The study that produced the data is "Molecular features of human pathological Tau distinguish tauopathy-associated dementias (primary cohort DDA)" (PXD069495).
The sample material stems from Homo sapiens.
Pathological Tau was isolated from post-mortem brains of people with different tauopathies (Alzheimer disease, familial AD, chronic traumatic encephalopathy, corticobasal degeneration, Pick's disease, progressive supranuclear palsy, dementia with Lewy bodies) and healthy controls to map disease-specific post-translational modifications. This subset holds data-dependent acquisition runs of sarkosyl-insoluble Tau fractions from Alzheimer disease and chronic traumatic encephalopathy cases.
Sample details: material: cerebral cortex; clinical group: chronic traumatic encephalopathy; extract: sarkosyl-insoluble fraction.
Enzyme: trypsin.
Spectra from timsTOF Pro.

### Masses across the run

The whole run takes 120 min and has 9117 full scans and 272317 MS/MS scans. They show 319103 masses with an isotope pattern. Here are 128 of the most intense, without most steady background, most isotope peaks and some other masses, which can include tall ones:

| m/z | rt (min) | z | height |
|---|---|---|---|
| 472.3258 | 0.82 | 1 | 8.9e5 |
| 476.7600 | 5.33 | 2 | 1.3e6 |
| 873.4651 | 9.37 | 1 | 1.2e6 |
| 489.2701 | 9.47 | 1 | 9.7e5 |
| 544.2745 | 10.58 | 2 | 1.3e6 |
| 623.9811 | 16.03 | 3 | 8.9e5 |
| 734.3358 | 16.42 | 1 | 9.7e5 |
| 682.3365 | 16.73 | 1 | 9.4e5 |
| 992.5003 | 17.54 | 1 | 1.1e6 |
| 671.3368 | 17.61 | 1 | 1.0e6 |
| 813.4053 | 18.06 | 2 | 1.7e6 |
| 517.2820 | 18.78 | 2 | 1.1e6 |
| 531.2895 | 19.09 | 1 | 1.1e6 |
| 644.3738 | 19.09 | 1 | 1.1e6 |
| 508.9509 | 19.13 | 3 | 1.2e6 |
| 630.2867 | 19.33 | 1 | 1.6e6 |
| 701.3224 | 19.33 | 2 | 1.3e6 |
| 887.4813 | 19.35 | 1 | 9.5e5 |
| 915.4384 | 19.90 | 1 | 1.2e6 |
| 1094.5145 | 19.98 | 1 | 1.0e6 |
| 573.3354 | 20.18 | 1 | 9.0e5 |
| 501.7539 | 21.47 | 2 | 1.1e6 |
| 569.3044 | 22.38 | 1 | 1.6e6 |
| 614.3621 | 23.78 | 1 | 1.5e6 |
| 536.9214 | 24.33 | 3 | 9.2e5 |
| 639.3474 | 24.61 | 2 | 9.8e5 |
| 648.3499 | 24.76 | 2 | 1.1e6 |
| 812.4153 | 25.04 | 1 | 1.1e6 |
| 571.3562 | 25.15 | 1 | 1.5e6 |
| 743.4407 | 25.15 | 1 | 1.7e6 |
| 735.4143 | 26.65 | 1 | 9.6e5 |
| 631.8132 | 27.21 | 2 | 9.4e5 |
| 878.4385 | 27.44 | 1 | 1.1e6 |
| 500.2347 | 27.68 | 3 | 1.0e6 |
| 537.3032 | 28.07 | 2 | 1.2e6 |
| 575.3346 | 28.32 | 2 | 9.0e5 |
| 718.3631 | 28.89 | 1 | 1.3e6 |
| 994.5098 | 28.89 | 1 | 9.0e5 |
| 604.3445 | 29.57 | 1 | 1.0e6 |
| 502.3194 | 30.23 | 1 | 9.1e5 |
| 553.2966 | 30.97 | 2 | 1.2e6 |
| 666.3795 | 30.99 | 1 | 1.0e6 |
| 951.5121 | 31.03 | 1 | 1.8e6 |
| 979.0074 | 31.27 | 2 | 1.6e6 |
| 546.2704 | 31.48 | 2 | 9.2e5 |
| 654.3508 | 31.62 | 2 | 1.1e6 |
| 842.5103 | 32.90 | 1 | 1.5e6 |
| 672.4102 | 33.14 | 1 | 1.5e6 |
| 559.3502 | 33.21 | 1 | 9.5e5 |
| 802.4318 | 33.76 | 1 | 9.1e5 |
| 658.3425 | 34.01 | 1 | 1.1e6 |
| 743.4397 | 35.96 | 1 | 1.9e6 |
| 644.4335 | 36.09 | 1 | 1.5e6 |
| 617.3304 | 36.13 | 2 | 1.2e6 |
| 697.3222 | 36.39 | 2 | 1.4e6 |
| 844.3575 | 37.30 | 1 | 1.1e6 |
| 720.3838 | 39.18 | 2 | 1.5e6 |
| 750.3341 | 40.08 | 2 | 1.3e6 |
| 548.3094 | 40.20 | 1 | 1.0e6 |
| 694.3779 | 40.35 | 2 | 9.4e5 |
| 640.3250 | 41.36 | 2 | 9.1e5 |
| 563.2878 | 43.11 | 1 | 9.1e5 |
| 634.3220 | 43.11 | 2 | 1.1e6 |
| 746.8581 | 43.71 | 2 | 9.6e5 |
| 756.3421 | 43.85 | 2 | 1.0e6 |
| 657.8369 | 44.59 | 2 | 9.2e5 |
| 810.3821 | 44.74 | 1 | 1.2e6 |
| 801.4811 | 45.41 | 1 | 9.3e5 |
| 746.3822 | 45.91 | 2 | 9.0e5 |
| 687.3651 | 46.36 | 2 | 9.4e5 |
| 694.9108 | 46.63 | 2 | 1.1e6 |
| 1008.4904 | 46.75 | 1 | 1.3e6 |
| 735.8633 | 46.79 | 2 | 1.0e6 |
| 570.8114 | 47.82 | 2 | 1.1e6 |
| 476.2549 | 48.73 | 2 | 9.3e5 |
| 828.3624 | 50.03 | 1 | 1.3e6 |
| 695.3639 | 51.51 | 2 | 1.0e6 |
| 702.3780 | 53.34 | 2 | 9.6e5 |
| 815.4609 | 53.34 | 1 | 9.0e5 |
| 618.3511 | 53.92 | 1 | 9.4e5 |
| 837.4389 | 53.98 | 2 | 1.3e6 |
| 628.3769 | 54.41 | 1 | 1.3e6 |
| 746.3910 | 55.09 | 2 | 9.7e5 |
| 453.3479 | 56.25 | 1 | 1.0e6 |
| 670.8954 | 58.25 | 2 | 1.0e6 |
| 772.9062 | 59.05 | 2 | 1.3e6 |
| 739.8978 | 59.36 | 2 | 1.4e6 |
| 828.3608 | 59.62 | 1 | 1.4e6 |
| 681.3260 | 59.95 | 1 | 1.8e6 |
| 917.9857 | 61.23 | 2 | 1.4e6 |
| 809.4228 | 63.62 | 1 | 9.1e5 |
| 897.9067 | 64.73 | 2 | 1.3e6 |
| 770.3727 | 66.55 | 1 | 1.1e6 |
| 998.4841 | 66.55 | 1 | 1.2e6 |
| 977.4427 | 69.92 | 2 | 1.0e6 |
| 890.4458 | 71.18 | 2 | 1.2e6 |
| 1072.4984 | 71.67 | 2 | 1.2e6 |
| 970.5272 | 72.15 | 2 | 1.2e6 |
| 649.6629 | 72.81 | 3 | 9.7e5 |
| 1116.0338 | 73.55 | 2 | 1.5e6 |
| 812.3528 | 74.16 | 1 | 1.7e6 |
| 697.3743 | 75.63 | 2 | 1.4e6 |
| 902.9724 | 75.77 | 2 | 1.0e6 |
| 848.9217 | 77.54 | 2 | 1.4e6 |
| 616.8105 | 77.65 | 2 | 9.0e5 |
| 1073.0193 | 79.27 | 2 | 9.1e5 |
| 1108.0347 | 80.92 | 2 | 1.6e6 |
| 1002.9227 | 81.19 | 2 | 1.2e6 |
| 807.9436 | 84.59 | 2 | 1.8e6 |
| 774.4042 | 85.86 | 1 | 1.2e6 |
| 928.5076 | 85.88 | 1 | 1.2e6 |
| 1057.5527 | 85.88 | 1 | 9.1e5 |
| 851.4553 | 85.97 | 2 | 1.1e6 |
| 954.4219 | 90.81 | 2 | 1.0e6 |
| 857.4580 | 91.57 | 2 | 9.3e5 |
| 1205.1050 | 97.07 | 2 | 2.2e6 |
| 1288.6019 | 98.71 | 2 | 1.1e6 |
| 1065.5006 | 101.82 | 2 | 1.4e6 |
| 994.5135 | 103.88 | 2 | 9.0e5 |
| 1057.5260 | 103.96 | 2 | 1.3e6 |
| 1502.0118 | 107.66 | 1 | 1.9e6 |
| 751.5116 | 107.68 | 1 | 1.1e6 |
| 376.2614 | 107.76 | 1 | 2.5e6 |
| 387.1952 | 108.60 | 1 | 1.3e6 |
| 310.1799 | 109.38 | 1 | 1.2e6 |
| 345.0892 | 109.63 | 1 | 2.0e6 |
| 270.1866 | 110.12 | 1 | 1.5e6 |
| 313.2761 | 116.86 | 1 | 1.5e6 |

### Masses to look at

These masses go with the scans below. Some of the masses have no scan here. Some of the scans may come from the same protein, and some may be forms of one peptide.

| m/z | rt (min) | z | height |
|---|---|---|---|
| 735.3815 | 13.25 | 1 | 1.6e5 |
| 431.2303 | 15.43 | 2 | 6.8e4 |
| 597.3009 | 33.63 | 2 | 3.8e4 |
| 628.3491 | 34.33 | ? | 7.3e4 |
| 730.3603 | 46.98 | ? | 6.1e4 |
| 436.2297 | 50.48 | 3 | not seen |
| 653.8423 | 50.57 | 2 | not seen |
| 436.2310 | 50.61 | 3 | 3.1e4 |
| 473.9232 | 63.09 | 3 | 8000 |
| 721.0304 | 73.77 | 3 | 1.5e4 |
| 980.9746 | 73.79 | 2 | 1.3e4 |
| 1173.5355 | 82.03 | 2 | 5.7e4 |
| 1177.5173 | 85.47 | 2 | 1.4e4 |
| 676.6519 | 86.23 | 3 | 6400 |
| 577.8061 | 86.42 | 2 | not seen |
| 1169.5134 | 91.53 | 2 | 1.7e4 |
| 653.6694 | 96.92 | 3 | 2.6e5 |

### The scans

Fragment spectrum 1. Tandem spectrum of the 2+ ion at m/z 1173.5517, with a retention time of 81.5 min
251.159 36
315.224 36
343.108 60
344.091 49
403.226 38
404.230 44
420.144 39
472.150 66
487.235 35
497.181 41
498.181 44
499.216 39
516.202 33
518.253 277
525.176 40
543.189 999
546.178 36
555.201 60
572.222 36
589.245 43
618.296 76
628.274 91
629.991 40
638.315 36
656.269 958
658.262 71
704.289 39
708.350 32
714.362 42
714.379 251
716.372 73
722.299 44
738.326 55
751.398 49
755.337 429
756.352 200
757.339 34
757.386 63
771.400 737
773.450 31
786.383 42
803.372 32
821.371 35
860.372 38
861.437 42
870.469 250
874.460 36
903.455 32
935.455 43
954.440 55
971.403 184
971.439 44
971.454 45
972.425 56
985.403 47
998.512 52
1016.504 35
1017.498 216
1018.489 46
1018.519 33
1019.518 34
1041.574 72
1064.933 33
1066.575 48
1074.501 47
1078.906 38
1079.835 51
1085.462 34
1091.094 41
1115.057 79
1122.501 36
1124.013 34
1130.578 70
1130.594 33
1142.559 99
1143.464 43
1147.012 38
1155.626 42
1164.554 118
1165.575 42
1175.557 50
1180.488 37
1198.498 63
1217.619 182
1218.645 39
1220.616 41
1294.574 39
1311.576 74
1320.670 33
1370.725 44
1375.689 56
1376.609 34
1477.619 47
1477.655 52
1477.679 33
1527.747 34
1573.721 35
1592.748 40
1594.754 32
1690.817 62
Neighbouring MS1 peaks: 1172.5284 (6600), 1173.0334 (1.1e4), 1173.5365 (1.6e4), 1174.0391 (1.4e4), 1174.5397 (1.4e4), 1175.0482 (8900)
Suggested sequence: [Glu->pyro-Glu]-EGC[Propionamide]EAIVDTGTSLM[Oxidation]VGPVDEVR (confidence 0.75)
Protein: Cathepsin D (CTSD, P07339), if the peptide is right
Matched peaks: 403.23 -> y3, 518.25 -> y4, 714.38 -> y6, 771.40 -> y7, 870.47 -> y8, 1017.50 -> y9, 1130.59 -> y10, 1217.62 -> y11, 1375.69 -> y13, 1690.82 -> y16, 343.11 -> b3, 472.15 -> b4, 543.19 -> b5, 656.27 -> b6, 755.34 -> b7, 971.40 -> b9, 525.18 -> b5-H2O, 1198.50 -> b12-H2O, 1311.58 -> b13-H2O, 628.27 -> a6, 1164.55 -> precursor-H2O++

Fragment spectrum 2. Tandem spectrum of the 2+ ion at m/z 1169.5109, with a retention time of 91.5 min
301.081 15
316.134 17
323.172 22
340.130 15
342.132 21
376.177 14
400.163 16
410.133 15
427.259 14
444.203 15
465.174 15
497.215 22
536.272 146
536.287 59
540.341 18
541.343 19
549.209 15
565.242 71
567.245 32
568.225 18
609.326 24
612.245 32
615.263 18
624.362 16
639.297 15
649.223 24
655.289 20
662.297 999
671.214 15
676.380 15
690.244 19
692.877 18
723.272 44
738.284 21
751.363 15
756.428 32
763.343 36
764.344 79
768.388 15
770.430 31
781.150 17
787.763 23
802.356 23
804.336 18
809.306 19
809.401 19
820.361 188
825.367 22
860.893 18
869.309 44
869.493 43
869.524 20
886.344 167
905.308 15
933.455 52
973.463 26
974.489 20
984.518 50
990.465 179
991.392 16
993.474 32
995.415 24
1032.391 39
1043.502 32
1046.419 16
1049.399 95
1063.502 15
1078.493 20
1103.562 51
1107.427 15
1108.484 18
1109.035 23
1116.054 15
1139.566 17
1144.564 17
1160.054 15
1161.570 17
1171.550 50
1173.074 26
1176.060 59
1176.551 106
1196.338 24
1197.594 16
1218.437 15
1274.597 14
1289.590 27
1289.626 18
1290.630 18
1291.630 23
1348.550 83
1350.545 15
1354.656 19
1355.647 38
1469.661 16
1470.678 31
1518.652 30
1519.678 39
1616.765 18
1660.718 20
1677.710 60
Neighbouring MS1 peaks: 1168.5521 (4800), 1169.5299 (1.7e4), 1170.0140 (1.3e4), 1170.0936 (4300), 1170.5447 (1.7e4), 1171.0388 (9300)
Suggested sequence: NYMDAQYYGEIGIGTPPQC[Propionamide]F (confidence 0.99)
Protein: Cathepsin D (CTSD, P07339)
Matched peaks: 340.13 -> y2, 565.24 -> y4, 662.30 -> y5, 763.34 -> y6, 820.36 -> y7, 933.46 -> y8, 990.47 -> y9, 1103.56 -> y10, 1289.63 -> y12, 723.27 -> b6, 886.34 -> b7, 1049.40 -> b8, 1348.55 -> b11, 1518.65 -> b13, 802.36 -> y7-H2O, 973.46 -> y9-NH3, 869.31 -> b7-NH3, 1032.39 -> b8-NH3, 1218.44 -> b10-NH3, 323.17 -> internal PPQ, 400.16 -> internal PQC[Propionamide], 497.22 -> internal PPQC[Propionamide], 1290.63 -> y12 13C, 1291.63 -> y12 13C2

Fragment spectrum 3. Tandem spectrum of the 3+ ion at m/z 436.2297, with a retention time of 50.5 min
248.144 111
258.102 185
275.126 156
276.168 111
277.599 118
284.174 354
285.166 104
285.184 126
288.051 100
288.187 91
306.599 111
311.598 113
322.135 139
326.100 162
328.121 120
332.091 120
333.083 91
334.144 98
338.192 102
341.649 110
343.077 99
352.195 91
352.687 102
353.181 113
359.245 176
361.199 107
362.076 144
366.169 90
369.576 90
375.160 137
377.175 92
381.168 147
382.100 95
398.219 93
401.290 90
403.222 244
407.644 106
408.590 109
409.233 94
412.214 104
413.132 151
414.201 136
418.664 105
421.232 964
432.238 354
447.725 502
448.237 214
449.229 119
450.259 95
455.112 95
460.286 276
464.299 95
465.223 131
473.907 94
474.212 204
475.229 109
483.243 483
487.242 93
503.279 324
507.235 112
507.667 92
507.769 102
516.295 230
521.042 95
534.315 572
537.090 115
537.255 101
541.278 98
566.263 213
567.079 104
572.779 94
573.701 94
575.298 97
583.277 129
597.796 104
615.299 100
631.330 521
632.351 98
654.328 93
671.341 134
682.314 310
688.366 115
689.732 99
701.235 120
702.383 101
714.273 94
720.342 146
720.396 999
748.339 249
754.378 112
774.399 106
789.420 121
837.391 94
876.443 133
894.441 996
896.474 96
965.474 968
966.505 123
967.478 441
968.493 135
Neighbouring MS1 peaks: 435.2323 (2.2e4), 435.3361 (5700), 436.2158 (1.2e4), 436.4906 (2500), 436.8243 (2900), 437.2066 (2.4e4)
Suggested sequence: LDIAC[Propionamide]WIHHK (confidence 0.99)
Protein: Cathepsin D (CTSD, P07339)
Matched peaks: 284.17 -> y2, 421.23 -> y3, 534.32 -> y4, 720.40 -> y5, 894.44 -> y6, 447.73 -> y6++, 965.47 -> y7, 483.24 -> y7++, 403.22 -> y3-H2O

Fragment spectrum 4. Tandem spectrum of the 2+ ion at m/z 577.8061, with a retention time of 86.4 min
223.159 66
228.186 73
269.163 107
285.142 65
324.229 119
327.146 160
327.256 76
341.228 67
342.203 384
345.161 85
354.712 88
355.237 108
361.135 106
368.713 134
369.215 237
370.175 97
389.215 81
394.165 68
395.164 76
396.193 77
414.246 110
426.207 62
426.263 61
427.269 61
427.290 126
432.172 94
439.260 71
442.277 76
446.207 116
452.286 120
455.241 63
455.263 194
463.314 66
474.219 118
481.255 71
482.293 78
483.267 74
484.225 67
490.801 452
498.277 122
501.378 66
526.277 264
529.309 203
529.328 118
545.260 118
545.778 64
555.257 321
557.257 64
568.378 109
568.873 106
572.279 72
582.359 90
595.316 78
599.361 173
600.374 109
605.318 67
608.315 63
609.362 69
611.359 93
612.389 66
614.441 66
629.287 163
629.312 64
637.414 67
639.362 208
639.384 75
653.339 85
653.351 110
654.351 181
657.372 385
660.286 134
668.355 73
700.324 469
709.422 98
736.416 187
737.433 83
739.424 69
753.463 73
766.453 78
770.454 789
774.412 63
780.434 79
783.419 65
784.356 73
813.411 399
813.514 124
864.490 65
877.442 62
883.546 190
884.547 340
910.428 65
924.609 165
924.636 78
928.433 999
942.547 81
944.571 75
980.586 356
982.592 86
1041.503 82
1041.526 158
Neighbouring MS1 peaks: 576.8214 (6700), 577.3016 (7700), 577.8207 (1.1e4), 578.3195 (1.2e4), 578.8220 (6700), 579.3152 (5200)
Suggested sequence: LLDIAC[Propionamide]WIH (confidence 0.99)
Protein: Cathepsin D (CTSD, P07339)
Matched peaks: 269.16 -> y2, 455.24 -> y3, 629.29 -> y4, 700.32 -> y5, 813.41 -> y6, 928.43 -> y7, 1041.53 -> y8, 342.20 -> b3, 910.43 -> y7-H2O, 432.17 -> internal AC[Propionamide]W, 474.22 -> internal C[Propionamide]WI

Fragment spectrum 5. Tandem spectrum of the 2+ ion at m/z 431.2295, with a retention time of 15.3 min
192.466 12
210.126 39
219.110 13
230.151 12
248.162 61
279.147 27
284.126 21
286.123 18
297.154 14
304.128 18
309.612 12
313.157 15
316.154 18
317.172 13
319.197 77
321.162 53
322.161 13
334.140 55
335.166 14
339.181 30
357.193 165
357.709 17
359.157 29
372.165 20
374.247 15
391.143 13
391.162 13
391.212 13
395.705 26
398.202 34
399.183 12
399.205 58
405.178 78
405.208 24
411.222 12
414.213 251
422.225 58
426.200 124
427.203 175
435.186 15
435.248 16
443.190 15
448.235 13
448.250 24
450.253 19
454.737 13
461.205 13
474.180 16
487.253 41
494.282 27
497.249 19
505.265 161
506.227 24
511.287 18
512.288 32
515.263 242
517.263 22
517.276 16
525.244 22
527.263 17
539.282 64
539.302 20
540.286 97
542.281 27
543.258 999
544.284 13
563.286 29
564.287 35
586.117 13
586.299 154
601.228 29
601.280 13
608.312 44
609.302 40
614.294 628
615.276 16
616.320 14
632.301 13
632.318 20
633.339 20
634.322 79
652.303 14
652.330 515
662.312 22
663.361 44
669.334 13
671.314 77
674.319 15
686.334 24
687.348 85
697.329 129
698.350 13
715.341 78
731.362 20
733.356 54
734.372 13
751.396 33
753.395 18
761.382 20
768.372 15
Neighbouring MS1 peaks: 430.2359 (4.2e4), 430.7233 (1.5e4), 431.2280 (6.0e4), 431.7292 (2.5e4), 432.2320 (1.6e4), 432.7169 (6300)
Suggested sequence: none found

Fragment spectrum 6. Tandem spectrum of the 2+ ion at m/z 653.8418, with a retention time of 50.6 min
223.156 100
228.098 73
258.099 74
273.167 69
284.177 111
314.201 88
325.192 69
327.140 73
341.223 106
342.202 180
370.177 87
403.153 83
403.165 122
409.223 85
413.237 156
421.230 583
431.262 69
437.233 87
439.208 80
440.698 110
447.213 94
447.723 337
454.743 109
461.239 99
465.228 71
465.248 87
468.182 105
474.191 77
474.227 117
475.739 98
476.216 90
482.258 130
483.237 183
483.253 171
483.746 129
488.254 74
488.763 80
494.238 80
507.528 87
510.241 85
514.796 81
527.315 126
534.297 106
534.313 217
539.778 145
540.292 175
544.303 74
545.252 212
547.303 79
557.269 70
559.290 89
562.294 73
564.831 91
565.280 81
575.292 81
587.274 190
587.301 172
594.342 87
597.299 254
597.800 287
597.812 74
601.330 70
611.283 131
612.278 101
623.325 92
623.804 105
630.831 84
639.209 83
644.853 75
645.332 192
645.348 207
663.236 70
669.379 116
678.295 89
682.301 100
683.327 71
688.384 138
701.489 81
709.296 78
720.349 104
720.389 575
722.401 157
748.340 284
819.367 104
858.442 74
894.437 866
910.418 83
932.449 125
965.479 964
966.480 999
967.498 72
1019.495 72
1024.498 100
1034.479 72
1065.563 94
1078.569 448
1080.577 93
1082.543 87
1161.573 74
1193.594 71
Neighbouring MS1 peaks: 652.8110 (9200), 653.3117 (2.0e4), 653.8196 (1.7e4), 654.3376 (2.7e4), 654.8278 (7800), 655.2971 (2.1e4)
The same neutral mass as scan 3, in a different charge state and at about the same time. The peaks in common include that scan's y2, y3, y4, y5, y6, y6++, y7 and y7++.
Suggested sequence: LDIAC[Propionamide]WIHHK (confidence 0.99)
Protein: Cathepsin D (CTSD, P07339)
Matched peaks: 284.18 -> y2, 421.23 -> y3, 534.31 -> y4, 720.39 -> y5, 894.44 -> y6, 447.72 -> y6++, 965.48 -> y7, 483.24 -> y7++, 1078.57 -> y8, 539.78 -> y8++, 1193.59 -> y9, 597.30 -> y9++, 342.20 -> b3, 413.24 -> b4, 587.27 -> b5, 439.21 -> y6-NH3++, 559.29 -> a5, 645.33 -> precursor-NH3++, 545.25 -> internal IAC[Propionamide]W, 597.80 -> y9++ 13C, 966.48 -> y7 13C

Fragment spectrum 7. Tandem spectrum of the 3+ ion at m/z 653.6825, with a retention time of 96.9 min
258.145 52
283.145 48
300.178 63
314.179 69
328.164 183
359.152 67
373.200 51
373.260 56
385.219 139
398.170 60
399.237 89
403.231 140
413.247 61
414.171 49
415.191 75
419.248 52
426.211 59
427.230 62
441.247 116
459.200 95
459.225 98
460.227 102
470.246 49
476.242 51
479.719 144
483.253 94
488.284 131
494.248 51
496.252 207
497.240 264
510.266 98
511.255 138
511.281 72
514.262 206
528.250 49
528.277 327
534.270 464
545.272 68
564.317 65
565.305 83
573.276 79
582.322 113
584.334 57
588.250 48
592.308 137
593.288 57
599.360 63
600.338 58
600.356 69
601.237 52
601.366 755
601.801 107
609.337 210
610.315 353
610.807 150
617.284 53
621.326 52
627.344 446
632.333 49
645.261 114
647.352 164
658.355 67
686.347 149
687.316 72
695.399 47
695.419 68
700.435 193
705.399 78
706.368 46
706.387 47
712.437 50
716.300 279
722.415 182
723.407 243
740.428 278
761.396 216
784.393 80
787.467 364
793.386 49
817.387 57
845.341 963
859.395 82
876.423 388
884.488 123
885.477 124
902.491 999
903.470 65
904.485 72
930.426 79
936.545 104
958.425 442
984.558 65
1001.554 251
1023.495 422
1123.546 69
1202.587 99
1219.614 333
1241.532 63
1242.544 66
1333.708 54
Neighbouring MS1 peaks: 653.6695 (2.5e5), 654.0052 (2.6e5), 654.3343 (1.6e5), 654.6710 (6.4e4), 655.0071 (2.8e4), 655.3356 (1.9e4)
Suggested sequence: ISVNNVLPVFDNLMQQK (confidence 0.99)
Protein: Cathepsin D (CTSD, P07339)
Matched peaks: 403.23 -> y3, 534.27 -> y4, 647.35 -> y5, 761.40 -> y6, 876.42 -> y7, 1023.50 -> y8, 1219.61 -> y10, 610.32 -> y10++, 528.28 -> b5, 627.34 -> b6, 740.43 -> b7, 936.55 -> b9, 258.15 -> y2-NH3, 385.22 -> y3-H2O, 859.40 -> y7-NH3, 1202.59 -> y10-NH3, 601.80 -> y10-NH3++, 510.27 -> b5-H2O, 511.26 -> b5-NH3, 609.34 -> b6-H2O, 722.42 -> b7-H2O, 723.41 -> b7-NH3, 712.44 -> a7, 328.16 -> internal VNN, 415.19 -> internal SVNN, 427.23 -> internal VNNV, 441.25 -> internal NNVL, 459.23 -> internal PVFD, 686.35 -> internal PVFDNL
Looks chimeric with: GHYTEGAELVDSVLDVVR, 3+, precursor 653.66. Ions: 459.20 -> b4, 488.28 -> y4, 601.37 -> y5, 645.26 -> b6, 700.44 -> y6, 716.30 -> b7, 787.47 -> y7, 845.34 -> b8, 902.49 -> y8, 958.43 -> b9

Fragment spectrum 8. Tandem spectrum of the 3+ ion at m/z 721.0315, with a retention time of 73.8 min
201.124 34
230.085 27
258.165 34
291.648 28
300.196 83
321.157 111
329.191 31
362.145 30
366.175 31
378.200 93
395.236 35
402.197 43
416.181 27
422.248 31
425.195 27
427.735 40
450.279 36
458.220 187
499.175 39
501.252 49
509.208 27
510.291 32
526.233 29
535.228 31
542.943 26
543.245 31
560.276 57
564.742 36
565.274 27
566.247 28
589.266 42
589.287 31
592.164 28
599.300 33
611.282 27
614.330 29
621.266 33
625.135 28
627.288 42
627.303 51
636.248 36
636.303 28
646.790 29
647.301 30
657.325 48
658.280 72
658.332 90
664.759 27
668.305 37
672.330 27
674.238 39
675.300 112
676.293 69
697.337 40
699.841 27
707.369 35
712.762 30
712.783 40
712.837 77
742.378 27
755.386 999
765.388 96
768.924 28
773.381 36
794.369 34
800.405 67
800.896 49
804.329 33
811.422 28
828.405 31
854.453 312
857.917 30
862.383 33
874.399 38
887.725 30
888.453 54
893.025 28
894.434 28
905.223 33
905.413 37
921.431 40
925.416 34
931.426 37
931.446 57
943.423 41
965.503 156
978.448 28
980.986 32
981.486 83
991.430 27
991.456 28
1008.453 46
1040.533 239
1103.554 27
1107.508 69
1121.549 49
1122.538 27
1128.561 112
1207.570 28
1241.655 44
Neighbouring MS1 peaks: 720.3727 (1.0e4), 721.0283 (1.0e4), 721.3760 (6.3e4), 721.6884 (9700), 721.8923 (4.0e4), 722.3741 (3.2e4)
Suggested sequence: TVVFDTGSSNLWVPSIHC[Propionamide]K (confidence 0.99)
Protein: Cathepsin D (CTSD, P07339)
Matched peaks: 321.16 -> y2, 458.22 -> y3, 658.33 -> y5, 755.39 -> y6, 378.20 -> y6++, 854.45 -> y7, 427.74 -> y7++, 1040.53 -> y8, 800.41 -> y14++, 857.92 -> y15++, 931.45 -> y16++, 980.99 -> y17++, 201.12 -> b2, 300.20 -> b3, 894.43 -> b9, 1008.45 -> b10, 1121.55 -> b11, 991.43 -> b10-NH3, 1103.55 -> b11-H2O, 402.20 -> internal SSNL, 425.20 -> internal IHC[Propionamide]

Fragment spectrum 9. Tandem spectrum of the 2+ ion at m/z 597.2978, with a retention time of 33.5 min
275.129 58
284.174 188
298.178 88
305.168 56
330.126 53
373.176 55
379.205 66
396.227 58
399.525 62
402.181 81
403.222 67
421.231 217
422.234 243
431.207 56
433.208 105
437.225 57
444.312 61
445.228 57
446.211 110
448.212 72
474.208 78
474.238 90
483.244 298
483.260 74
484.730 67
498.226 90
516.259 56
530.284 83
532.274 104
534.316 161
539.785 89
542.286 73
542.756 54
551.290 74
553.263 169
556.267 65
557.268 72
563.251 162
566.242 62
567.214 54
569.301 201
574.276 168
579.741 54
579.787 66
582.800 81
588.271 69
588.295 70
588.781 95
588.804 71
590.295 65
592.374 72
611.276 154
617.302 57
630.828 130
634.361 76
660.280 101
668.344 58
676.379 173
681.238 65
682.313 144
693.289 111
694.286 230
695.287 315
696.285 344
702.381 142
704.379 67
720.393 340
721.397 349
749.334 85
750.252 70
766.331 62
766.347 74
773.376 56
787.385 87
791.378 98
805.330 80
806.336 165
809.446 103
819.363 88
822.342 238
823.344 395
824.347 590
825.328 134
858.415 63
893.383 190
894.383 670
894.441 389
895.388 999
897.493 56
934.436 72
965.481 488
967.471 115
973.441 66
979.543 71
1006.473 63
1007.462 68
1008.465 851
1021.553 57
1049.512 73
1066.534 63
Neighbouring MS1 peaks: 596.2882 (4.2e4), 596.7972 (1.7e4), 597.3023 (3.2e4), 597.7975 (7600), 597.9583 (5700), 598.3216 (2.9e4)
Against scan 3, the neutral mass is about 113.09 Da lighter. Shared peaks include scan 3's y2, y3, y4, y5, y6, y7 and y7++.
Suggested sequence: DIAC[Propionamide]WIHHK (confidence 0.99)
Protein: Cathepsin D (CTSD, P07339)
Matched peaks: 284.17 -> y2, 421.23 -> y3, 534.32 -> y4, 720.39 -> y5, 894.44 -> y6, 965.48 -> y7, 483.24 -> y7++, 539.79 -> y8++, 474.21 -> b4, 660.28 -> b5, 773.38 -> b6, 403.22 -> y3-H2O, 446.21 -> a4, 588.30 -> precursor-H2O++, 588.78 -> precursor-NH3++

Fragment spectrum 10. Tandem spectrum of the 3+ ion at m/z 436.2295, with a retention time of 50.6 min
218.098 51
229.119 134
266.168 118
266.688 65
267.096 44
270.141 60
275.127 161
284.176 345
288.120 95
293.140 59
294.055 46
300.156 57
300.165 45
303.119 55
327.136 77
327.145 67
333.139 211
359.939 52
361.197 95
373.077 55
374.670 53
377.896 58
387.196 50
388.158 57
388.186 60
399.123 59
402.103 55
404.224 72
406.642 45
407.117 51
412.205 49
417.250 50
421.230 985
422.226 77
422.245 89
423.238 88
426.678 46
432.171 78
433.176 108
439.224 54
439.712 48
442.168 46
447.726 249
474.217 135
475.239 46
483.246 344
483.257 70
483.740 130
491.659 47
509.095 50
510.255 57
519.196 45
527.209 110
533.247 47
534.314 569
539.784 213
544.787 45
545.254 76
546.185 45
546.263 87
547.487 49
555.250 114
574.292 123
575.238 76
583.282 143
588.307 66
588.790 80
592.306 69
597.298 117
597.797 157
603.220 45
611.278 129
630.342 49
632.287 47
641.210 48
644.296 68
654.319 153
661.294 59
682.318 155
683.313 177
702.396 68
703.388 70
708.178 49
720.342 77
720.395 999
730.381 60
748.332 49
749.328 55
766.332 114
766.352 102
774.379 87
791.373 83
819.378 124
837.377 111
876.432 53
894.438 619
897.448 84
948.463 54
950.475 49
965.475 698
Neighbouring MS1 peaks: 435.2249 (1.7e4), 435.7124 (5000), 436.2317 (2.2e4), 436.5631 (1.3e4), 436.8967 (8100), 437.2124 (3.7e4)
The same precursor as scan 3 and at about the same time. Shared peaks include scan 3's y2, y3, y4, y5, y6, y6++, y7 and y7++.
Suggested sequence: LDIAC[Propionamide]WIHHK (confidence 0.99)
Protein: Cathepsin D (CTSD, P07339)
Matched peaks: 284.18 -> y2, 421.23 -> y3, 534.31 -> y4, 720.40 -> y5, 894.44 -> y6, 447.73 -> y6++, 965.48 -> y7, 483.25 -> y7++, 539.78 -> y8++, 597.30 -> y9++, 229.12 -> b2, 948.46 -> y7-NH3, 588.79 -> y9-NH3++, 275.13 -> internal HH, 300.16 -> internal DIA, 432.17 -> internal AC[Propionamide]W, 474.22 -> internal C[Propionamide]WI, 545.25 -> internal IAC[Propionamide]W, 574.29 -> internal WIHH, 611.28 -> internal C[Propionamide]WIH, 597.80 -> y9++ 13C

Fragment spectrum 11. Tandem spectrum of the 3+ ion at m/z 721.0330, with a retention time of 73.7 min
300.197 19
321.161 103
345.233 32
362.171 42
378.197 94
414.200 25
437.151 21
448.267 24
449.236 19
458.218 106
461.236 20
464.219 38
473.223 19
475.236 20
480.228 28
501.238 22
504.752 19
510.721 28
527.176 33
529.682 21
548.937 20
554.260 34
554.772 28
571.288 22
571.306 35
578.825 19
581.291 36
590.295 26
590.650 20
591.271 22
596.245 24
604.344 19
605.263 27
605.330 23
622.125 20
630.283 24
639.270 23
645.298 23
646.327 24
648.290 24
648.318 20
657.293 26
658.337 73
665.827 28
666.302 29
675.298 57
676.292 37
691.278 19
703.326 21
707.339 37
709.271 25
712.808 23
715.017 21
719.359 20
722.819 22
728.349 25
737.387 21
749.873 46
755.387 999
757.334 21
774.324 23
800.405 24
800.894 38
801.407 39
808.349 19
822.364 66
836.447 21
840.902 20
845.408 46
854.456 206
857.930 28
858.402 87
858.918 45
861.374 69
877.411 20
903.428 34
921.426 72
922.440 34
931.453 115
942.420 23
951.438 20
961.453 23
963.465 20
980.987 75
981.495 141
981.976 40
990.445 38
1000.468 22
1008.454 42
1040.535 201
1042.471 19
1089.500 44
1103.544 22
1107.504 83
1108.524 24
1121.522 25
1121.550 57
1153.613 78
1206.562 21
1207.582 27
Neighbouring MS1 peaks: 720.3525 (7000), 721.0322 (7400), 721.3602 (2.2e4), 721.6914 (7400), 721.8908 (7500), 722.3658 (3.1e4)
The same precursor as scan 8 and at about the same time. Shared peaks include scan 8's y6, y6++, y7, y8, y14++, y15++, y16++ and y17++.
Suggested sequence: TVVFDTGSSNLWVPSIHC[Propionamide]K (confidence 0.99)
Protein: Cathepsin D (CTSD, P07339)
Matched peaks: 321.16 -> y2, 458.22 -> y3, 571.31 -> y4, 658.34 -> y5, 755.39 -> y6, 378.20 -> y6++, 854.46 -> y7, 1040.54 -> y8, 1153.61 -> y9, 749.87 -> y13++, 800.41 -> y14++, 857.93 -> y15++, 931.45 -> y16++, 980.99 -> y17++, 300.20 -> b3, 1008.45 -> b10, 1121.55 -> b11, 737.39 -> y6-H2O, 836.45 -> y7-H2O, 922.44 -> y16-H2O++, 990.45 -> b10-H2O, 1103.54 -> b11-H2O, 715.02 -> precursor-H2O+++, 362.17 -> internal VFD, 981.50 -> y17++ 13C

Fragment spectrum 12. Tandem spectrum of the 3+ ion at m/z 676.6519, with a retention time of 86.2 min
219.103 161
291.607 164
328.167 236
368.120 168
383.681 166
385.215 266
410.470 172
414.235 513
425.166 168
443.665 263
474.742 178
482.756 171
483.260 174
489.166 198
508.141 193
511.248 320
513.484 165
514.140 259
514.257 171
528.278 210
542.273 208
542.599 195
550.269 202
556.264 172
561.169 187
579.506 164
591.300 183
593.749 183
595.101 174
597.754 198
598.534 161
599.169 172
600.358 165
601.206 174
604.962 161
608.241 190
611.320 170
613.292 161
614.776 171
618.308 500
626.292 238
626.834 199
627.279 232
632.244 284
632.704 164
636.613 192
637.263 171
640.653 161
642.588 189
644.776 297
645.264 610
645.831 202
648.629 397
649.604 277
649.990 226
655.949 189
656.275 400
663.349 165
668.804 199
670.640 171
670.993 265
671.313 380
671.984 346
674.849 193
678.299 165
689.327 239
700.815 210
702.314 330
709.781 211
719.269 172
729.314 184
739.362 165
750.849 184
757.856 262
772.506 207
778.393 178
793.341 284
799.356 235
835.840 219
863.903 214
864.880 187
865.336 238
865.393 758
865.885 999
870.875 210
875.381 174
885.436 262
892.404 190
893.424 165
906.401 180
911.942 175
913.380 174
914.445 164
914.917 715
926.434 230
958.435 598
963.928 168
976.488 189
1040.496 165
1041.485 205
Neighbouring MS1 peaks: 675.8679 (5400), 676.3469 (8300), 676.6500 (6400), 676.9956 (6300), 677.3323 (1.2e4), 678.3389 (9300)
Suggested sequence: none found

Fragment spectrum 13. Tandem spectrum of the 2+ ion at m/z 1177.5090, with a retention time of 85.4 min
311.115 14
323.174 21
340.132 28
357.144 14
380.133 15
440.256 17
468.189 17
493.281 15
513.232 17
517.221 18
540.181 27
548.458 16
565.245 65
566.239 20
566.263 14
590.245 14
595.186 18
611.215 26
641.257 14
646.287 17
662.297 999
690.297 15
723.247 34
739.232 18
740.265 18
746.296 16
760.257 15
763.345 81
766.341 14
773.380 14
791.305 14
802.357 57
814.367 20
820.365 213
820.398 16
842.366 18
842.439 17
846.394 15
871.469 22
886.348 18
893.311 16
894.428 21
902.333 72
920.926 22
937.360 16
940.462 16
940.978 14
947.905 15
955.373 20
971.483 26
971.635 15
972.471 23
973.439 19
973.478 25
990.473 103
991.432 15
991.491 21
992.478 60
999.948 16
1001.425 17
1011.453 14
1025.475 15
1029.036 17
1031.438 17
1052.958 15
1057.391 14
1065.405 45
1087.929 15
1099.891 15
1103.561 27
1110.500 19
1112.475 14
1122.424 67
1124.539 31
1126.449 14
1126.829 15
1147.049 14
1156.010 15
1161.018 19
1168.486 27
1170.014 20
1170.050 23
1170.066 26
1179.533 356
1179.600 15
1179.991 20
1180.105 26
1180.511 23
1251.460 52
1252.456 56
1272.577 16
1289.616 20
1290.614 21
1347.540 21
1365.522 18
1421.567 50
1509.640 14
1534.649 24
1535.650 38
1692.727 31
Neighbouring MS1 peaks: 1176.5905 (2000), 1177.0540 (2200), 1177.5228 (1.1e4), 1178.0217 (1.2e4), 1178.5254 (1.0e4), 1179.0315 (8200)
Relative to scan 2, the neutral mass is about 16.00 Da heavier. Shared peaks include scan 2's y2, y4, y5, y6, y7, y9, y10 and y12. Shifted by that mass: that scan's b7 to 902.33, b8 to 1065.41, b13 to 1534.65.
Suggested sequence: NYM[Oxidation]DAQYYGEIGIGTPPQC[Propionamide]F (confidence 0.99)
Protein: Cathepsin D (CTSD, P07339)
Matched peaks: 340.13 -> y2, 468.19 -> y3, 565.25 -> y4, 662.30 -> y5, 763.35 -> y6, 820.37 -> y7, 990.47 -> y9, 1103.56 -> y10, 1289.62 -> y12, 540.18 -> b4, 611.22 -> b5, 902.33 -> b7, 1065.41 -> b8, 1122.42 -> b9, 1251.46 -> b10, 1421.57 -> b12, 1534.65 -> b13, 1692.73 -> b15, 802.36 -> y7-H2O, 972.47 -> y9-H2O, 973.44 -> y9-NH3, 1272.58 -> y12-NH3, 1347.54 -> b11-NH3, 323.17 -> internal PPQ, 973.48 -> y9-H2O 13C, 1252.46 -> b10 13C, 1290.61 -> y12 13C, 1535.65 -> b13 13C

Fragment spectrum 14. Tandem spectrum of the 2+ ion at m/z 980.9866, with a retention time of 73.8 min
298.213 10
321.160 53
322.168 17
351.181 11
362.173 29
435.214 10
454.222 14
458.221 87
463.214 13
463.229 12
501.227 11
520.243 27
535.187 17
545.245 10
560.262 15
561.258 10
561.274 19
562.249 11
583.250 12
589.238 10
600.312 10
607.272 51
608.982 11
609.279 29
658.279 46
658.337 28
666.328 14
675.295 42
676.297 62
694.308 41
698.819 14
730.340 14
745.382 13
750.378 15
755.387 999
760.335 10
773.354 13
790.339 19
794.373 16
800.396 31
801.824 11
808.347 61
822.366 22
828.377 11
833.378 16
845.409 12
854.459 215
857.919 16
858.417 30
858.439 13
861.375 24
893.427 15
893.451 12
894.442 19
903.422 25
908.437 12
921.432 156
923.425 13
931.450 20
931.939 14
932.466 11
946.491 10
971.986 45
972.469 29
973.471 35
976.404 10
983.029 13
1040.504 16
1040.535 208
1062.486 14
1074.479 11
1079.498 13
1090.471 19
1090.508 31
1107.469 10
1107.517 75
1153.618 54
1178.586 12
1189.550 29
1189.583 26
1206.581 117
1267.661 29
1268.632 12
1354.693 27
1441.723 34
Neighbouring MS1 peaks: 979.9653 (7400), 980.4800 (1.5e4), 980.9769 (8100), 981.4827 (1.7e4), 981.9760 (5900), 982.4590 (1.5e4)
Against scan 8, this peptide measures about 200.11 Da lighter. The two peak together, so the shorter may have broken off the longer in the ion source. The peaks in common include that scan's y3, y5, y6, y7, y8, y14++, y15++ and y16++. Shifted by that mass: scan 8's b9 to 694.31 (b7 here), b10 to 808.35 (b8 here), b11 to 921.43 (b9 here).
Suggested sequence: VFDTGSSNLWVPSIHC[Propionamide]K (confidence 0.99)
Protein: Cathepsin D (CTSD, P07339)
Matched peaks: 321.16 -> y2, 458.22 -> y3, 658.34 -> y5, 755.39 -> y6, 854.46 -> y7, 1040.54 -> y8, 1153.62 -> y9, 1267.66 -> y10, 1354.69 -> y11, 1441.72 -> y12, 800.40 -> y14++, 857.92 -> y15++, 931.45 -> y16++, 362.17 -> b3, 463.21 -> b4, 520.24 -> b5, 607.27 -> b6, 694.31 -> b7, 808.35 -> b8, 921.43 -> b9, 1107.52 -> b10, 1206.58 -> b11, 676.30 -> b7-H2O, 790.34 -> b8-H2O, 903.42 -> b9-H2O, 1090.47 -> b10-NH3, 1189.55 -> b11-NH3, 1178.59 -> a11, 971.99 -> precursor-H2O++, 972.47 -> precursor-NH3++, 609.28 -> internal PSIHC[Propionamide], 858.42 -> y15++ 13C

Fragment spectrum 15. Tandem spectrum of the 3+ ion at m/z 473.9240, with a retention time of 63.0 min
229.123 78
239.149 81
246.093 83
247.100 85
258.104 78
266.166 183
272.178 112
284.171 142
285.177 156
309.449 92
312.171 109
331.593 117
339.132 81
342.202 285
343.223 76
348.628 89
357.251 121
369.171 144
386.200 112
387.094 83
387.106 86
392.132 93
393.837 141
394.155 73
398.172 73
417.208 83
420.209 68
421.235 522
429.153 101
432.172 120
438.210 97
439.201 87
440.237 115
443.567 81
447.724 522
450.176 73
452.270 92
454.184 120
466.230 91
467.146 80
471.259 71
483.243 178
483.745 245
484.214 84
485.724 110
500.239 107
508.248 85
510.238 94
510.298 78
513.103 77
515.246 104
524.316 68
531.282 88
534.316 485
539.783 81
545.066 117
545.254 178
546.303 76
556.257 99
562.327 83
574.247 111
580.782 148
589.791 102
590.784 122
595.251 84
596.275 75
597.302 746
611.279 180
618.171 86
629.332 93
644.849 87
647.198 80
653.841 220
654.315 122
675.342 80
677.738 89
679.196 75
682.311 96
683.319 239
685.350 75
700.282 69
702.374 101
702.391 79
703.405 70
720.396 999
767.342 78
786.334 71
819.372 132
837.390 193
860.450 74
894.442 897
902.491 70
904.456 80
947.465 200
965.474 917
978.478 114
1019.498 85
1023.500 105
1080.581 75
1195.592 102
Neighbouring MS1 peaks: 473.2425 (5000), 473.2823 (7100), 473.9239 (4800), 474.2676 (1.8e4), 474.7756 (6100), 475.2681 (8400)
Against scan 6, the neutral mass is about 113.08 Da heavier. The peaks in common include that scan's y4, y5, y6, y6++, y7, y7++, y8++ and y9++.
Suggested sequence: LLDIAC[Propionamide]WIHHK (confidence 0.99)
Protein: Cathepsin D (CTSD, P07339)
Matched peaks: 284.17 -> y2, 421.24 -> y3, 534.32 -> y4, 720.40 -> y5, 894.44 -> y6, 447.72 -> y6++, 965.47 -> y7, 483.24 -> y7++, 539.78 -> y8++, 597.30 -> y9++, 653.84 -> y10++, 342.20 -> b3, 246.09 -> internal AC[Propionamide], 432.17 -> internal AC[Propionamide]W, 545.25 -> internal IAC[Propionamide]W, 611.28 -> internal C[Propionamide]WIH

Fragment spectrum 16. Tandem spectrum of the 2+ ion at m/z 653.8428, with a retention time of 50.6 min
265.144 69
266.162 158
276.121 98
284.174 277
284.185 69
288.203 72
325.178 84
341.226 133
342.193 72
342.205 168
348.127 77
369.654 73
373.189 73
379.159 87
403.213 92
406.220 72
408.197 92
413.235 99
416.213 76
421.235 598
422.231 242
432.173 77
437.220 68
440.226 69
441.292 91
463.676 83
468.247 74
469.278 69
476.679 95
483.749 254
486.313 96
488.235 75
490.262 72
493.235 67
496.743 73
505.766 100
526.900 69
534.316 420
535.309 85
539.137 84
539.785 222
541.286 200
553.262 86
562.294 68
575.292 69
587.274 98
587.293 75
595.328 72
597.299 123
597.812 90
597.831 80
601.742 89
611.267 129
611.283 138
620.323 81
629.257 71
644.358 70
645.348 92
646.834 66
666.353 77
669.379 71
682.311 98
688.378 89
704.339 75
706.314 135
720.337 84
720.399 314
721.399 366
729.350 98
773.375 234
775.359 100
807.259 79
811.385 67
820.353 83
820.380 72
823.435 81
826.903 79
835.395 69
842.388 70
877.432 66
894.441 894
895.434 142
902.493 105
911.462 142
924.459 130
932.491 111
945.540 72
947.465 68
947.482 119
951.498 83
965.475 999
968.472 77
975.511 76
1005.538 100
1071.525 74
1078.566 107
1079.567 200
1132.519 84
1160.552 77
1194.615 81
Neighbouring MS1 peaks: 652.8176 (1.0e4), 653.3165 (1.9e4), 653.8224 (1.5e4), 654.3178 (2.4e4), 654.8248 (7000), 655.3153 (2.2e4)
Same precursor as scan 6 and at about the same time. The peaks in common include that scan's y3, y4, y5, y6, y7, y8, y8++ and y9++.
Suggested sequence: LDIAC[Propionamide]WIHHK (confidence 0.99)
Protein: Cathepsin D (CTSD, P07339)
Matched peaks: 284.17 -> y2, 421.24 -> y3, 534.32 -> y4, 720.40 -> y5, 894.44 -> y6, 965.48 -> y7, 1078.57 -> y8, 539.79 -> y8++, 597.30 -> y9++, 342.21 -> b3, 413.24 -> b4, 587.29 -> b5, 773.38 -> b6, 1160.55 -> b9, 266.16 -> y2-H2O, 432.17 -> internal AC[Propionamide]W

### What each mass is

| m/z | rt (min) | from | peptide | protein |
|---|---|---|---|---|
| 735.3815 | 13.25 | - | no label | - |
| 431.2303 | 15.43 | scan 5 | no label | - |
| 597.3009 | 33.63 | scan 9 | DIAC[Propionamide]WIHHK | CTSD |
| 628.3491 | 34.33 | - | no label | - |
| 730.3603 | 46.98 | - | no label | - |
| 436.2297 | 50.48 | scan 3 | LDIAC[Propionamide]WIHHK | CTSD |
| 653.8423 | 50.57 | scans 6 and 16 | LDIAC[Propionamide]WIHHK | CTSD |
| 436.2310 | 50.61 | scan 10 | LDIAC[Propionamide]WIHHK | CTSD |
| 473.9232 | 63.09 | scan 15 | LLDIAC[Propionamide]WIHHK | CTSD |
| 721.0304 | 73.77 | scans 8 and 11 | TVVFDTGSSNLWVPSIHC[Propionamide]K | CTSD |
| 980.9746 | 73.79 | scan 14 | VFDTGSSNLWVPSIHC[Propionamide]K | CTSD |
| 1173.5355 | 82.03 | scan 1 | [Glu->pyro-Glu]-EGC[Propionamide]EAIVDTGTSLM[Oxidation]VGPVDEVR (uncertain) | CTSD, if the peptide is right |
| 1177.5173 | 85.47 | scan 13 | NYM[Oxidation]DAQYYGEIGIGTPPQC[Propionamide]F | CTSD |
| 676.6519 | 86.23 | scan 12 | no label | - |
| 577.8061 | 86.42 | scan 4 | LLDIAC[Propionamide]WIH | CTSD |
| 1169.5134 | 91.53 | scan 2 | NYMDAQYYGEIGIGTPPQC[Propionamide]F | CTSD |
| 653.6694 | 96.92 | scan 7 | ISVNNVLPVFDNLMQQK | CTSD |

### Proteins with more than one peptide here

- Scans 2, 3, 4, 6, 7, 8, 9, 10, 11, 13, 14, 15 and 16: 8 peptides of Cathepsin D (CTSD, P07339). These scans cover residues 73-122 and 206-222 of its 412 residues. Scan 1 may belong here too.